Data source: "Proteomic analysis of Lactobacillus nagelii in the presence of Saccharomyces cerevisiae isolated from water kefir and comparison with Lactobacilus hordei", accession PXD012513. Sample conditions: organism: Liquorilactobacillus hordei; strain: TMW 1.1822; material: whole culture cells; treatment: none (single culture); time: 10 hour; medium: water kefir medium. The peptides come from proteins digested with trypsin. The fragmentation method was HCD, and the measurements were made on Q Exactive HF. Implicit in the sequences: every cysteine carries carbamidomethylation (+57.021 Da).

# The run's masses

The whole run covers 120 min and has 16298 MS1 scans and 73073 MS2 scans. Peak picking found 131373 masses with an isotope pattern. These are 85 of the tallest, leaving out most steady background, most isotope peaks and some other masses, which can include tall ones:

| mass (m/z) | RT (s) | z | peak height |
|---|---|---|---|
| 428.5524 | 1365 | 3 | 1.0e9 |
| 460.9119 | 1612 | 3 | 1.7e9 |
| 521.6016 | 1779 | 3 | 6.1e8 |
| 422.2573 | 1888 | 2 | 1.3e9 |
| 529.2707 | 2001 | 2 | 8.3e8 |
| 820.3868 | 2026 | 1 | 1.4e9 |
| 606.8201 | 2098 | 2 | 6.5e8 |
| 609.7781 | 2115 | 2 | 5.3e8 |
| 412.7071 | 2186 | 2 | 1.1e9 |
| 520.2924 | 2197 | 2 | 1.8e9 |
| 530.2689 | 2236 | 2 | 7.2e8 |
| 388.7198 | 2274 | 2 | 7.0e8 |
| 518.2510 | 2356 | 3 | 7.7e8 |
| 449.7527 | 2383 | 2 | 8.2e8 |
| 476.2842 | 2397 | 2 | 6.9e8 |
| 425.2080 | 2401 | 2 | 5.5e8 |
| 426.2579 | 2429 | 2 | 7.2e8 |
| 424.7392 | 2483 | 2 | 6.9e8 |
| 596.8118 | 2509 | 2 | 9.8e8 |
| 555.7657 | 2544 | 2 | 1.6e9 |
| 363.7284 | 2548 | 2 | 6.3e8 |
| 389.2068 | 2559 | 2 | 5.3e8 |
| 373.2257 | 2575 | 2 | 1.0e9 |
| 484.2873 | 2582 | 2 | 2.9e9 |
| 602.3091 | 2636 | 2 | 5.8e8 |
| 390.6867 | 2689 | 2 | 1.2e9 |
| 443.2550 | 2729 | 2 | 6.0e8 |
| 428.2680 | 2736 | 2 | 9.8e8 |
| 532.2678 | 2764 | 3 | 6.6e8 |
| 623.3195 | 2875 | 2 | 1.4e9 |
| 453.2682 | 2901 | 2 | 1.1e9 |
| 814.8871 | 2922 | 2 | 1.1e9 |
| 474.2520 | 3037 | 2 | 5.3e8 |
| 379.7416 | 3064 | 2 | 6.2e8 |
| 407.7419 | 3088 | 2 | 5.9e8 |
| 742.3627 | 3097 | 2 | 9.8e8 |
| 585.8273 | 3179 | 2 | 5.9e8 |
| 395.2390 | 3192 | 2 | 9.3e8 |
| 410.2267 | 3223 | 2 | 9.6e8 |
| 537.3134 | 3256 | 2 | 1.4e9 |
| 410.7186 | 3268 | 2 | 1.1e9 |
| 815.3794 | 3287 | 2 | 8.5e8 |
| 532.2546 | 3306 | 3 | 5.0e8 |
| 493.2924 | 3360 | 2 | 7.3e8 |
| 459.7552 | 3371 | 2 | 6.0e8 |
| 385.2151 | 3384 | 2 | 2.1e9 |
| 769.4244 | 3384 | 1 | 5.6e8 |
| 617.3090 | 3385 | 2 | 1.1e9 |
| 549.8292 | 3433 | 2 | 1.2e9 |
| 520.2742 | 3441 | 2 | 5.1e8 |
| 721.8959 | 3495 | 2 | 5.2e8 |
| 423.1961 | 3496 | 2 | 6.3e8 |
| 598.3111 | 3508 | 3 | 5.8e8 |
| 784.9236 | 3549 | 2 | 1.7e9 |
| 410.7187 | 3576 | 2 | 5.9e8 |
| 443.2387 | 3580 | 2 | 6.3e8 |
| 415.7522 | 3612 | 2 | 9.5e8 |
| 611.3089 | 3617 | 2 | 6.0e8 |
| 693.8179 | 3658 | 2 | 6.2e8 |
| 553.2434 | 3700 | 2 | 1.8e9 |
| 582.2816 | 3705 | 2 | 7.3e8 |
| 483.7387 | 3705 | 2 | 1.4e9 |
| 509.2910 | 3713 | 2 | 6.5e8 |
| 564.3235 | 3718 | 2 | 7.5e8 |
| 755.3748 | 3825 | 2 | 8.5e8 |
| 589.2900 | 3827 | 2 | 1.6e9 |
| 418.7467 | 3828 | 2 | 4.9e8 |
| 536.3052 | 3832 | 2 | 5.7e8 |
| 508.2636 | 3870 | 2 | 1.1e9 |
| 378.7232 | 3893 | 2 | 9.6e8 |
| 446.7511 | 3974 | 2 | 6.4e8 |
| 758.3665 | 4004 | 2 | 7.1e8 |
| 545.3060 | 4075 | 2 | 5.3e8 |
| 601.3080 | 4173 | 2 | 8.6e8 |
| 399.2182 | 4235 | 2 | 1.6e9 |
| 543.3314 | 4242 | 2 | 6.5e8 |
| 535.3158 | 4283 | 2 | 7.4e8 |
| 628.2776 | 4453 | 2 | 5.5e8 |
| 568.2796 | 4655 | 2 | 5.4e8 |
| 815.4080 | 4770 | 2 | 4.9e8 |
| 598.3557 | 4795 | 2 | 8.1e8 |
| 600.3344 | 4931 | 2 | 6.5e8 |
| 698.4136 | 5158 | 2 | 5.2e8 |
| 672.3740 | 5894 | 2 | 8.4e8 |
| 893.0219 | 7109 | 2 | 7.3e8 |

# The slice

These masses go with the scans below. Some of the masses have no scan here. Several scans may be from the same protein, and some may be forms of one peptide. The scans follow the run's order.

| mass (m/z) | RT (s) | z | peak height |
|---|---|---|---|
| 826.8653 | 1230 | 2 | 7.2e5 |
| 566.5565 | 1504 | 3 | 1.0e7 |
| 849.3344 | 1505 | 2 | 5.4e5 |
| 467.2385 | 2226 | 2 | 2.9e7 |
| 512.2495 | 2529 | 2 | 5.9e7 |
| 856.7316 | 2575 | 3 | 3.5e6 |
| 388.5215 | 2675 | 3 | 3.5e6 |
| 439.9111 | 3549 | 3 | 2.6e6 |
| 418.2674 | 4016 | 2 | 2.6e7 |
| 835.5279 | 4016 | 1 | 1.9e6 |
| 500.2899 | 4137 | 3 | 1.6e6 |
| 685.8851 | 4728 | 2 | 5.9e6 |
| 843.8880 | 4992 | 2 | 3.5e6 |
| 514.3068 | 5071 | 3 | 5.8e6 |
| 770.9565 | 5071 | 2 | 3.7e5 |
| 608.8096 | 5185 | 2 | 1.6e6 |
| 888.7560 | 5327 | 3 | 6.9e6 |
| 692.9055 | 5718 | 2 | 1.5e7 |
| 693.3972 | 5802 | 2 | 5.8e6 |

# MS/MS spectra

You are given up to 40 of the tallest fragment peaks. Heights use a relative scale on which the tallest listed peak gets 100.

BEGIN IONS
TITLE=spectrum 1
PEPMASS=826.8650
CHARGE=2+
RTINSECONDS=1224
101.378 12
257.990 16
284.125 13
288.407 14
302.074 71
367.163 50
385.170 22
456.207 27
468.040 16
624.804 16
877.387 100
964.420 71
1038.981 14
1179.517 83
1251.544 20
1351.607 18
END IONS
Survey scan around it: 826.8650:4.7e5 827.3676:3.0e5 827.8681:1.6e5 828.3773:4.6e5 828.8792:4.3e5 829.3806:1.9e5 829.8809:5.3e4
Annotation: y8+ (877.387); y9+ +S (964.420); y11+ +SQ (1179.517); y13+ +TA (1351.607); b3-H2O+ (284.125); b4-H2O+ (385.170); b5-H2O+ (456.207)
Best hit: EATTASQSPETNDSSK
Confidence: 0.90
Alternatives: nothing close
From: Zinc-ribbon domain-containing protein (BSQ49_05825, A0A3S6QP11, Liquorilactobacillus hordei)

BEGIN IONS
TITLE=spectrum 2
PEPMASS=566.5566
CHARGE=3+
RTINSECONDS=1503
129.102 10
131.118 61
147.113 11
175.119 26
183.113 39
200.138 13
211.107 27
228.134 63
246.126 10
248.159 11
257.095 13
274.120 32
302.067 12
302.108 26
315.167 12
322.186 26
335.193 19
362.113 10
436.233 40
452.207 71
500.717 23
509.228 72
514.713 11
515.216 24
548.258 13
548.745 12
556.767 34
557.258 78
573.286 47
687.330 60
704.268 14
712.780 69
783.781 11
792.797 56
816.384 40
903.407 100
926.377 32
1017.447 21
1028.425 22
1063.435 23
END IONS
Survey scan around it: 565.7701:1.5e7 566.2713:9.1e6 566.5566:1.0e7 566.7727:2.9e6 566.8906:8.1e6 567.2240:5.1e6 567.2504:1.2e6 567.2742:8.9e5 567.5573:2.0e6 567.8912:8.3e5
Annotation: y1+ +K (147.113); y2+ +T (248.159); y3+ +S (335.193); y8+ (926.377); y9+ +H (1063.435); y12++ +SNC (712.780); y13++ +C (792.797); b2+ +LC (274.120); y1-H2O+ (129.102); y12-NH3++ (704.268); y13-H2O++ (783.781); a2+ (246.126); int(CSN) (362.113)
Best hit: LCSNCHSEMEDSTK
Confidence: 0.99
Alternatives: nothing close
From: Zinc-ribbon domain-containing protein (BSQ49_05825, A0A3S6QP11, Liquorilactobacillus hordei)
Probable co-eluting peptide: LNSENHNFR, charge 2, m/z 565.77; its peaks: y1+ (175.119); b2+ (228.134); b3+ (315.167); y2+ (322.186); y3+ (436.233); y4+ (573.286); y5+ (687.330); y7+ (903.407); y8+ (1017.447)

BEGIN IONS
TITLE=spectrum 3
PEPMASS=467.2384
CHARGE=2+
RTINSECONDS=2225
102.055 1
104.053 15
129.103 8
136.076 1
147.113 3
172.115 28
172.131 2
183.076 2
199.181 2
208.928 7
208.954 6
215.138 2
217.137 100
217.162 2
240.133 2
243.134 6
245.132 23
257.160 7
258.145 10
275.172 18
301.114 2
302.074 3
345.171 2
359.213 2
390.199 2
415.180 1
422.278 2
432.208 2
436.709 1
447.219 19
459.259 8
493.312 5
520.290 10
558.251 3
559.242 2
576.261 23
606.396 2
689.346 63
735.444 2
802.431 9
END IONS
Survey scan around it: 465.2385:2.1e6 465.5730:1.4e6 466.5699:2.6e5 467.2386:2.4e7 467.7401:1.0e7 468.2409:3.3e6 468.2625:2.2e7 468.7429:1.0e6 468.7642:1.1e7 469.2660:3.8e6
Annotation: y1+ +K (147.113); y2+ +Q (275.172); y3+ +D (390.199); y4+ +G (447.219); y5+ +E (576.261); y6+ +I (689.346); y7+ +I (802.431); b2+ +MI (245.132); y1-H2O+ (129.103); y2-H2O+ (257.160); y2-NH3+ (258.145); y5-H2O+ (558.251); y5-NH3+ (559.242); a2+ (217.137); int(IE-CO) (215.138); int(IE) (243.134); int(GDQ) (301.114); int(IEGD) (415.180); imm. E (102.055); imm. M (104.053)
Best hit: MIIEGDQK
Confidence: 0.99
Alternatives: nothing close
From: Zinc-ribbon domain-containing protein (BSQ49_05825, A0A3S6QP11, Liquorilactobacillus hordei)

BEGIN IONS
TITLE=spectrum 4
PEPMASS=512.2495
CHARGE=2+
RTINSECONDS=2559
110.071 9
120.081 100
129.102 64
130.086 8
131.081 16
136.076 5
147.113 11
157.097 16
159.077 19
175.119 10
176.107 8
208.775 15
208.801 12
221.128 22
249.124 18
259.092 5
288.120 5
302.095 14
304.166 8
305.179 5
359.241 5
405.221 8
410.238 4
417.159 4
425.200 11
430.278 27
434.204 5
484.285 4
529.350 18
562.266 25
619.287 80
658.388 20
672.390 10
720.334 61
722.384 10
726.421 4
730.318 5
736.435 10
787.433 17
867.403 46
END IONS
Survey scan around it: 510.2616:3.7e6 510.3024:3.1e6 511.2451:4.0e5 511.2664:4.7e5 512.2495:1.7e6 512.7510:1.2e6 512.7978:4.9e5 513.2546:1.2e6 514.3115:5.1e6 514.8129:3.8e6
Annotation: no ion series assigned
Best hit: none found

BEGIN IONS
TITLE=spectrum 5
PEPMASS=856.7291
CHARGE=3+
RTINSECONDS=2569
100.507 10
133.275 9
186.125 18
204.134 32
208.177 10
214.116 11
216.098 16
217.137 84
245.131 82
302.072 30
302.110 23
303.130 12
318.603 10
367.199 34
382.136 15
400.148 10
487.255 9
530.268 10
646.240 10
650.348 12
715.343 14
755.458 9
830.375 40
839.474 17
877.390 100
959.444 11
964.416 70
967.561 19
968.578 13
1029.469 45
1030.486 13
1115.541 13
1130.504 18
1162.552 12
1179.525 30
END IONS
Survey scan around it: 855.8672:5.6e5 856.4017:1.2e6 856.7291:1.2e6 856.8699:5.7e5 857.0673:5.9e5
Annotation: y8+ (877.390); y9+ +S (964.416); y11+ +SQ (1179.525); b2+ +MI (245.131); b4+ +IE (487.255); b10+ (1115.541); a2+ (217.137); int(SQ) (216.098); int(SQS) (303.130)
Best hit: MIIEGDQKEATTASQSPETNDSSK via the M+1 peak
Confidence: 0.90
Alternatives: nothing close
From: Zinc-ribbon domain-containing protein (BSQ49_05825, A0A3S6QP11, Liquorilactobacillus hordei)

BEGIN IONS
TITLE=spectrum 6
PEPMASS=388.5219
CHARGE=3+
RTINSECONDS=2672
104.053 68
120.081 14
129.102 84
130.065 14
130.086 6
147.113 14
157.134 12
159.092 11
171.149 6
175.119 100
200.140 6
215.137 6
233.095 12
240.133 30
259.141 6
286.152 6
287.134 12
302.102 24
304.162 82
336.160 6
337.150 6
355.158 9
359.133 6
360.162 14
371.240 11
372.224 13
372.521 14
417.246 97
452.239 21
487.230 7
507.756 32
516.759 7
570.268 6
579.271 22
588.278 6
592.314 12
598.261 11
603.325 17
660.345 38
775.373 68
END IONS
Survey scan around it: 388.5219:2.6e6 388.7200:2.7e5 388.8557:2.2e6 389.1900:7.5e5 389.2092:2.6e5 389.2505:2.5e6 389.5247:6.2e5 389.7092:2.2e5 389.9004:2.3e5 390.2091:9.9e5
Annotation: y1+ +R (175.119); y2+ +E (304.162); y3+ +I (417.246); y4+ +W (603.325); y5+ +G (660.345); y6+ +D (775.373); y7++ +K (452.239); y8++ +E (516.759); y2-H2O+ (286.152); y2-NH3+ (287.134); y8-H2O++ (507.756); a2+ (233.095); int(DGW) (359.133); int(KDGW) (487.230); imm. M (104.053); imm. W (159.092)
Best hit: MEKDGWIER
Confidence: 0.99
Alternatives: nothing close
From: HTH-type transcriptional regulator SarZ (BSQ49_11715, A0A3Q8CZE3, Liquorilactobacillus hordei)

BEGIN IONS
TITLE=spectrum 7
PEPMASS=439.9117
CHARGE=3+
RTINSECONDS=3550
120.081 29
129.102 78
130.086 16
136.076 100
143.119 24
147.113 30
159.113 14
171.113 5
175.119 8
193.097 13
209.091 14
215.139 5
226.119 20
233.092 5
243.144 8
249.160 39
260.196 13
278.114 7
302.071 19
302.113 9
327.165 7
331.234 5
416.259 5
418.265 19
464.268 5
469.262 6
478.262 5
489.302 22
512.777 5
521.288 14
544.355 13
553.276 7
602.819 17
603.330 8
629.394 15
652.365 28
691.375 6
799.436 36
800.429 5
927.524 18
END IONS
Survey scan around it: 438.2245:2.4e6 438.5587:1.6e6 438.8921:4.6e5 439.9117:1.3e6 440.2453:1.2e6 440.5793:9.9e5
Annotation: y1+ +K (147.113); y2+ +L (260.196); y3+ +A (331.234); y4+ +S (418.265); y5+ +A (489.302); y6+ +Y (652.365); y7+ +F (799.436); y8+ +K (927.524); y8++ (464.268); y9++ +N (521.288); y10++ +Y (602.819); y1-H2O+ (129.102); y1-NH3+ (130.086); y9-NH3++ (512.777); a2+ (249.160); int(NK) (243.144); int(YN) (278.114); int(YNKF) (553.276); imm. F (120.081); imm. Y (136.076)
Best hit: IYNKFYASALK
Confidence: 0.99
Alternatives: nothing close
From: HTH-type transcriptional regulator SarZ (BSQ49_11715, A0A3Q8CZE3, Liquorilactobacillus hordei)

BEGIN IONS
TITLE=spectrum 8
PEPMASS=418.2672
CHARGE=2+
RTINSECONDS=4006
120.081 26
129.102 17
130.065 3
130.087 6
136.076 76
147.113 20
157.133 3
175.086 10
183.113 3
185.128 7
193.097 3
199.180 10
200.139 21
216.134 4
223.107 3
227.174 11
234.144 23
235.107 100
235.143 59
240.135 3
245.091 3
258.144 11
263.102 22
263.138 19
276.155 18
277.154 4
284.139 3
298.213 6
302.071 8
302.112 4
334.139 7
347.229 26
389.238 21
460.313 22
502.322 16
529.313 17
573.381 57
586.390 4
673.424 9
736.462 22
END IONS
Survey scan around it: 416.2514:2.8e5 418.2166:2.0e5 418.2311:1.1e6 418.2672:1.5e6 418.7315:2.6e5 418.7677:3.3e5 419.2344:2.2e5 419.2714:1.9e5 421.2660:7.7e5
Annotation: y1+ +K (147.113); y2+ +S (234.144); y3+ +L (347.229); y4+ +I (460.313); y6+ +YI (736.462); b2+ +VY (263.138); y1-H2O+ (129.102); y1-NH3+ (130.087); y2-H2O+ (216.134); a2+ (235.143); imm. Y (136.076)
Best hit: VYIILSK
Confidence: 0.99
Alternatives: nothing close
From: HTH-type transcriptional regulator SarZ (BSQ49_11715, A0A3Q8CZE3, Liquorilactobacillus hordei)

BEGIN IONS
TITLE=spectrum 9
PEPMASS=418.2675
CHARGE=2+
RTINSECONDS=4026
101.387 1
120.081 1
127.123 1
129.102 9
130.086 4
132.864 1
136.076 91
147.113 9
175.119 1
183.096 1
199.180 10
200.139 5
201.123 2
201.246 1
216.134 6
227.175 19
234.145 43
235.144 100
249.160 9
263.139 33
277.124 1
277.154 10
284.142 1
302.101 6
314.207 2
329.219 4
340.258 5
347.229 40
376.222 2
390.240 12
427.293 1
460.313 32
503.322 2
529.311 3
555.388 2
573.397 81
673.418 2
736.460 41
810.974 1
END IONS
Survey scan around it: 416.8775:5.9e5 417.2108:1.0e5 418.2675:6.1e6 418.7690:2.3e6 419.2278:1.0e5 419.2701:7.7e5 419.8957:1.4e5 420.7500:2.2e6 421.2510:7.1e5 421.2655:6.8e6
Same precursor as scan 8 and at about the same time. The peaks in common include that scan's b2+, y1+, y2+, y3+, y4+ and y6+.
Annotation: y1+ +K (147.113); y2+ +S (234.145); y3+ +L (347.229); y4+ +I (460.313); y5+ +I (573.397); y6+ +Y (736.460); b2+ +VY (263.139); b3+ +I (376.222); y1-H2O+ (129.102); y1-NH3+ (130.086); y2-H2O+ (216.134); y3-H2O+ (329.219); y5-H2O+ (555.388); a2+ (235.144); int(II-CO) (199.180); int(LS) (201.123); int(II) (227.175); int(YI-CO) (249.160); int(YI) (277.154); int(ILS) (314.207); int(IIL) (340.258); int(YII) (390.240); int(IILS) (427.293); int(YIIL) (503.322); imm. Y (136.076)
Best hit: VYIILSK
Confidence: 0.99
Alternatives: nothing close
From: HTH-type transcriptional regulator SarZ (BSQ49_11715, A0A3Q8CZE3, Liquorilactobacillus hordei)

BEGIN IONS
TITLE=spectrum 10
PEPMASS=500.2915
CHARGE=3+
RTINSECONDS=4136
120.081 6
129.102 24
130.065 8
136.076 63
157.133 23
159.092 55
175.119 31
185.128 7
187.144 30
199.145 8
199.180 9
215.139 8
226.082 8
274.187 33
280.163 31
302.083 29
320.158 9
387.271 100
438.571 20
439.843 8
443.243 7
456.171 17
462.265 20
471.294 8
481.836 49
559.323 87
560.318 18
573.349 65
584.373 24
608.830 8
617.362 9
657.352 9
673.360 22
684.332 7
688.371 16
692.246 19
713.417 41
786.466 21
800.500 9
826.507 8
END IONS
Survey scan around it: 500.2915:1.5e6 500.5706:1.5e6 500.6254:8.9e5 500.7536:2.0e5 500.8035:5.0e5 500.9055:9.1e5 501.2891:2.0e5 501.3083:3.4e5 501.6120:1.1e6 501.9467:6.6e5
Annotation: y1+ +R (175.119); y4+ +SIS (462.265); y5+ +P (559.323); y5++ (280.163); y6+ +N (673.360); b5+ (471.294); b6+ +I (584.373); b7+ +E (713.417); b8+ +I (826.507)
Best hit: KGLTAIEINPSISR
Confidence: 0.99
Alternatives: nothing close
From: Nucleoside 2-deoxyribosyltransferase (BSQ49_05270, A0A3Q8CAN2, Liquorilactobacillus hordei)

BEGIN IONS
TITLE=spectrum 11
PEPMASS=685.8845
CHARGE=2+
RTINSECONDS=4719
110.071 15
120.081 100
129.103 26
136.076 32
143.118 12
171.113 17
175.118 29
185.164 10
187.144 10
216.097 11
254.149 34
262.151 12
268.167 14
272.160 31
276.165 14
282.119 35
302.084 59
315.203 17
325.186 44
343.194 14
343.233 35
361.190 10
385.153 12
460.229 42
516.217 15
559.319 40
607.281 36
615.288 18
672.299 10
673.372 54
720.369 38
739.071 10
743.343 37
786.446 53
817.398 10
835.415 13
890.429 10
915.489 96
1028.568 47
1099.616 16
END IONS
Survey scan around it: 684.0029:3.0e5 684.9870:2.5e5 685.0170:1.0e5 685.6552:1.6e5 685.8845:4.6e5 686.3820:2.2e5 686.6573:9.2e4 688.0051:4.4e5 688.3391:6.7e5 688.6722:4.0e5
Compared with scan 10, the neutral mass is about 128.10 Da lighter. Recurring here: that scan's y1+ and y5+. Moved by the same mass: scan 10's b5+ to 343.194 (b4+ here).
Annotation: y1+ +R (175.118); y2+ +S (262.151); y5+ +PSI (559.319); y7+ +IN (786.446); y8+ +E (915.489); y9+ +I (1028.568); y10+ +A (1099.616); b2+ +GL (171.113); b3+ +T (272.160); b4+ +A (343.194); b3-H2O+ (254.149); b4-H2O+ (325.186); a2+ (143.118); a4+ (315.203)
Best hit: GLTAIEINPSISR
Confidence: 0.99
Alternatives: nothing close
From: Nucleoside 2-deoxyribosyltransferase (BSQ49_05270, A0A3Q8CAN2, Liquorilactobacillus hordei)

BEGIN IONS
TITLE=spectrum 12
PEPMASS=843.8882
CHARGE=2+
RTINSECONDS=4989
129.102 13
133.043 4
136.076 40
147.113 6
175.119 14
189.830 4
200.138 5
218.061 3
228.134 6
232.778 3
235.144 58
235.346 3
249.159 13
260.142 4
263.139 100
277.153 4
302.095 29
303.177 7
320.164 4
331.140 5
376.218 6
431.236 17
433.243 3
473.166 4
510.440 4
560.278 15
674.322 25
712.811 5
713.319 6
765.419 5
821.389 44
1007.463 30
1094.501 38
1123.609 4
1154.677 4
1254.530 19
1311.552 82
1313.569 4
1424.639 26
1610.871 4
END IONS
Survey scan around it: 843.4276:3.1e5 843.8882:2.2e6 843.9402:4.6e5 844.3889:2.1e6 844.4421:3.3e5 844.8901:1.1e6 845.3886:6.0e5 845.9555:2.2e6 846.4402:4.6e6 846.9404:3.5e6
Annotation: y1+ +R (175.119); y2+ +Q (303.177); y3+ +Q (431.236); y4+ +E (560.278); y5+ +N (674.322); y6+ +F (821.389); y7+ +W (1007.463); y8+ +S (1094.501); y9+ +C (1254.530); y10+ +G (1311.552); y11+ +I (1424.639); b2+ +VY (263.139); b3+ +I (376.218); b4+ +G (433.243); a2+ (235.144); int(GC) (218.061); int(YI-CO) (249.159); int(YI) (277.153); int(IGC) (331.140); imm. C(cam) (133.043); imm. Y (136.076)
Best hit: VYIGCSWFNEQQR
Confidence: 0.99
Alternatives: nothing close
From: Nucleoside 2-deoxyribosyltransferase (BSQ49_05270, A0A3Q8CAN2, Liquorilactobacillus hordei)

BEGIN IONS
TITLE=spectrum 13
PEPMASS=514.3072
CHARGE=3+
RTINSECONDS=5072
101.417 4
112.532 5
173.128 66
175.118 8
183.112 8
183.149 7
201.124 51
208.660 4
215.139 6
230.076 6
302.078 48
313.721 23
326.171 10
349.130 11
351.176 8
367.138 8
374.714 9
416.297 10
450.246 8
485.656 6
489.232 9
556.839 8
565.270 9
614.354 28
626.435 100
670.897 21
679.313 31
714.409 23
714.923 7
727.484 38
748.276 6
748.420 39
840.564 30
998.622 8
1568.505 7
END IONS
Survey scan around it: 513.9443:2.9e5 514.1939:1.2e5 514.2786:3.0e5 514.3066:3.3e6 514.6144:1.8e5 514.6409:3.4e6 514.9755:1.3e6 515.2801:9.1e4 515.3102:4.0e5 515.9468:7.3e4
Annotation: y1+ +R (175.118); y3+ +LK (416.297); y5+ +PL (626.435); y5++ (313.721); y6+ +T (727.484); y7+ +L (840.564); y9+ +GT (998.622); y10++ +N (556.839); y11++ +D (614.354); y12++ +L (670.897); y13++ +S (714.409); b2+ +LS (201.124); b2-H2O+ (183.112); a2+ (173.128); int(TL) (215.139); int(DN) (230.076)
Best hit: LSLDNGTLTPLLKR
Confidence: 0.99
Alternatives: nothing close
From: HTH-type transcriptional regulator SarZ (BSQ49_11715, A0A3Q8CZE3, Liquorilactobacillus hordei)

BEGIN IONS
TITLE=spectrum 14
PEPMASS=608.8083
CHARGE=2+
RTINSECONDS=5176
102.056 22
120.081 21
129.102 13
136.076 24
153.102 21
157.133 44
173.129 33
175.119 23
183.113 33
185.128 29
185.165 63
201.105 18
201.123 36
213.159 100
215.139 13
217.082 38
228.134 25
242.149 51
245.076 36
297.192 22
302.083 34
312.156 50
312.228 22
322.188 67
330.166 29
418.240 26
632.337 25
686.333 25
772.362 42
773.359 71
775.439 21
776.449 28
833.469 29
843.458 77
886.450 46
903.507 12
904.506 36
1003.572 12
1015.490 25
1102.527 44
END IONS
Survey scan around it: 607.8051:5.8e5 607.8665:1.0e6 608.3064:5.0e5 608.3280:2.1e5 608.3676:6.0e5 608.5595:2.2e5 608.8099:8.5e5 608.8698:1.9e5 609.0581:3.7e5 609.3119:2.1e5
Annotation: y1+ +R (175.119); y2+ +F (322.188); y6+ (772.362); b2+ +LS (201.123); b3+ +E (330.166); b2-H2O+ (183.113); b3-H2O+ (312.156); a2+ (173.129); imm. E (102.056); imm. F (120.081); y6+ isotope (773.359)
Best hit: LSELSTFDFR via the M+2 peak
Confidence: 0.99
Alternatives: nothing close
From: Nucleoside 2-deoxyribosyltransferase (BSQ49_05270, A0A3Q8CAN2, Liquorilactobacillus hordei)

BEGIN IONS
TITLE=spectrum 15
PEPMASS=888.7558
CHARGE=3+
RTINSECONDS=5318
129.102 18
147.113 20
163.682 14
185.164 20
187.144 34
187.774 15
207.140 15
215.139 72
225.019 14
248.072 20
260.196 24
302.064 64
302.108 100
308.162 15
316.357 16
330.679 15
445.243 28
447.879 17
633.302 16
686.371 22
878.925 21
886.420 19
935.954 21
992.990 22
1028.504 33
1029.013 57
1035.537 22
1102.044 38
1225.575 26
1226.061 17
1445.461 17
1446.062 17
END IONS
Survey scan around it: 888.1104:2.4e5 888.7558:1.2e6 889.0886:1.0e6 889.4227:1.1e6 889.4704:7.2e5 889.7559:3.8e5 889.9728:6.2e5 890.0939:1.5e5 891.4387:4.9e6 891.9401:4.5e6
Annotation: y1+ +K (147.113); y2+ +I (260.196); y3++ +L (187.144); y15++ (886.420); y16++ +V (935.954); y17++ +N (992.990); y18++ +A (1028.504); y19++ +F (1102.044); y21++ +SC (1225.575); b2+ +LT (215.139); y1-H2O+ (129.102); y18++ isotope (1029.013)
Best hit: LTSCFANVDMTSQEYKDDVSLIK
Confidence: 0.90
Alternatives: nothing close
From: HTH-type transcriptional regulator SarZ (BSQ49_11715, A0A3Q8CZE3, Liquorilactobacillus hordei)

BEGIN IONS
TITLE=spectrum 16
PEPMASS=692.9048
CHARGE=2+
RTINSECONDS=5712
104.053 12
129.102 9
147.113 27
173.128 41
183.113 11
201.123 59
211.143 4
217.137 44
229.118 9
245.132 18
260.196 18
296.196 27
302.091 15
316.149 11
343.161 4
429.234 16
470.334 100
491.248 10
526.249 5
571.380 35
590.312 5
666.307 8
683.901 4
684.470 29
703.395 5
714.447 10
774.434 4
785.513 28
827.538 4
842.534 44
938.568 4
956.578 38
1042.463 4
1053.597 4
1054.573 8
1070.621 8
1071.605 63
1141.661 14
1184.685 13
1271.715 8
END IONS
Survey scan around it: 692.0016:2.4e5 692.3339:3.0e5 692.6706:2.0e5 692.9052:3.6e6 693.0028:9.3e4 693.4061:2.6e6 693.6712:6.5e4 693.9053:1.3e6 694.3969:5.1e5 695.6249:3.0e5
Relative to scan 13, this peptide measures about 156.10 Da lighter. The peaks in common include that scan's b2+. Moved by the same mass: scan 13's y3+ to 260.196 (y2+ here), y5+ to 470.334 (y4+ here), y6+ to 571.380 (y5+ here), y7+ to 684.470 (y6+ here), y9+ to 842.534 (y8+ here).
Annotation: y1+ +K (147.113); y2+ +L (260.196); y4+ +PL (470.334); y5+ +T (571.380); y6+ +L (684.470); y7+ +T (785.513); y8+ +G (842.534); y9+ +N (956.578); y10+ +D (1071.605); y11+ +L (1184.685); y12+ +S (1271.715); b2+ +LS (201.123); b4+ +LD (429.234); y1-H2O+ (129.102); y9-H2O+ (938.568); y10-H2O+ (1053.597); y10-NH3+ (1054.573); b2-H2O+ (183.113); b3-H2O+ (296.196); b5-NH3+ (526.249); a2+ (173.128); parent-H2O++ (683.901); int(PL) (211.143); int(LD) (229.118); int(SLD) (316.149); int(LDN) (343.161)
Best hit: LSLDNGTLTPLLK
Confidence: 0.99
Alternatives: nothing close
From: HTH-type transcriptional regulator SarZ (BSQ49_11715, A0A3Q8CZE3, Liquorilactobacillus hordei)
Probable co-eluting peptide: MIADQLNIAGIVK, charge 2, m/z 693.39; its peaks: b2+ (245.132); y7+ (714.447); y8+ (827.538); y10+ (1070.621); y11+ (1141.661)

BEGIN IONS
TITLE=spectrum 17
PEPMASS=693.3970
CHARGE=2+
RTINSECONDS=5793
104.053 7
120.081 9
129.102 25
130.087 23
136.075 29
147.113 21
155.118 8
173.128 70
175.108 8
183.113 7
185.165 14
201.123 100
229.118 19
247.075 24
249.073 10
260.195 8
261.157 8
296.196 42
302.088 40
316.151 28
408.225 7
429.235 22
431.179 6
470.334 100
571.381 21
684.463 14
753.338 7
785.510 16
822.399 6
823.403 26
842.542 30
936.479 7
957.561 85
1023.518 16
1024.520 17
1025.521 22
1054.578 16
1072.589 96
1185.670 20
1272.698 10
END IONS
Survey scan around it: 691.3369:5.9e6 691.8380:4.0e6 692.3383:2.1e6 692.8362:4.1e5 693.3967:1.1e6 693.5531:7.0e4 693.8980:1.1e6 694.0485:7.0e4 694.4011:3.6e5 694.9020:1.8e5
Relative to scan 16, this peptide measures about 0.98 Da heavier. Shared peaks include scan 16's b4+, y1+, y2+, y4+, y5+, y6+, y7+ and y8+. Shifted by that mass: that scan's y9+ to 957.561, y10+ to 1072.589, y11+ to 1185.670, y12+ to 1272.698.
Annotation: y1+ +K (147.113); y2+ +L (260.195); y4+ +PL (470.334); y5+ +T (571.381); y6+ +L (684.463); y7+ +T (785.510); y8+ +G (842.542); y9+ +N[+0.9840] (957.561); y10+ +D (1072.589); y11+ +L (1185.670); y12+ +S (1272.698); b2+ +LS (201.123); b4+ +LD (429.235); y1-H2O+ (129.102); y1-NH3+ (130.087); y10-H2O+ (1054.578); b2-H2O+ (183.113); b3-H2O+ (296.196); a2+ (173.128); int(LD) (229.118); int(SLD) (316.151); int(SLDN[+0.9840]) (431.179)
Best hit: LSLDN[+0.9840]GTLTPLLK
Confidence: 0.99
Alternatives: nothing close
From: HTH-type transcriptional regulator SarZ (BSQ49_11715, A0A3Q8CZE3, Liquorilactobacillus hordei)

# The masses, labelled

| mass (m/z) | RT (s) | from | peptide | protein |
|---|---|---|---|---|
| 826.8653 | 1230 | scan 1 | EATTASQSPETNDSSK | Zinc-ribbon domain-containing protein (A0A3S6QP11) |
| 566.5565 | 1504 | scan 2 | LCSNCHSEMEDSTK | Zinc-ribbon domain-containing protein (A0A3S6QP11) |
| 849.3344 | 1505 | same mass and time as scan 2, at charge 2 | LCSNCHSEMEDSTK | Zinc-ribbon domain-containing protein (A0A3S6QP11) |
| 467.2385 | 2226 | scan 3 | MIIEGDQK | Zinc-ribbon domain-containing protein (A0A3S6QP11) |
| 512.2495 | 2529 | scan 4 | not assigned | - |
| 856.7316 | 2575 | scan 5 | MIIEGDQKEATTASQSPETNDSSK via the M+1 peak | Zinc-ribbon domain-containing protein (A0A3S6QP11) |
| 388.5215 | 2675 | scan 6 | MEKDGWIER | HTH-type transcriptional regulator SarZ (A0A3Q8CZE3) |
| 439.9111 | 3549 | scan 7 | IYNKFYASALK | HTH-type transcriptional regulator SarZ (A0A3Q8CZE3) |
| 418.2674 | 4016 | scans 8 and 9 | VYIILSK | HTH-type transcriptional regulator SarZ (A0A3Q8CZE3) |
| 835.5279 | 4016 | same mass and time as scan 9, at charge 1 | VYIILSK | HTH-type transcriptional regulator SarZ (A0A3Q8CZE3) |
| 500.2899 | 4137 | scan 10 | KGLTAIEINPSISR | Nucleoside 2-deoxyribosyltransferase (A0A3Q8CAN2) |
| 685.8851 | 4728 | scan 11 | GLTAIEINPSISR | Nucleoside 2-deoxyribosyltransferase (A0A3Q8CAN2) |
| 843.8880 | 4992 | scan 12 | VYIGCSWFNEQQR | Nucleoside 2-deoxyribosyltransferase (A0A3Q8CAN2) |
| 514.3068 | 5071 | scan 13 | LSLDNGTLTPLLKR | HTH-type transcriptional regulator SarZ (A0A3Q8CZE3) |
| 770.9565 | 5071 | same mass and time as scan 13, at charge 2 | LSLDNGTLTPLLKR | HTH-type transcriptional regulator SarZ (A0A3Q8CZE3) |
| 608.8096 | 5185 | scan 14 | LSELSTFDFR via the M+2 peak | Nucleoside 2-deoxyribosyltransferase (A0A3Q8CAN2) |
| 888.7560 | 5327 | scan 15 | LTSCFANVDMTSQEYKDDVSLIK | HTH-type transcriptional regulator SarZ (A0A3Q8CZE3) |
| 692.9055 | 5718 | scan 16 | LSLDNGTLTPLLK | HTH-type transcriptional regulator SarZ (A0A3Q8CZE3) |
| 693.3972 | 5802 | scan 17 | LSLDN[+0.9840]GTLTPLLK | HTH-type transcriptional regulator SarZ (A0A3Q8CZE3) |

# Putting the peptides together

- Scans 1, 2, 3 and 5: 4 peptides of Zinc-ribbon domain-containing protein (BSQ49_05825, A0A3S6QP11, Liquorilactobacillus hordei). These scans cover residues 3-16 and 25-48 of its 106 residues.
- Scans 6, 7, 8, 9, 13, 15, 16 and 17: 6 peptides of HTH-type transcriptional regulator SarZ (BSQ49_11715, A0A3Q8CZE3, Liquorilactobacillus hordei). These scans cover residues 24-34, 65-87, 97-103 and 116-138 of its 148 residues.
- Scans 10, 11, 12 and 14: 4 peptides of Nucleoside 2-deoxyribosyltransferase (BSQ49_05270, A0A3Q8CAN2, Liquorilactobacillus hordei). These scans cover residues 3-15, 20-33 and 132-141 of its 153 residues.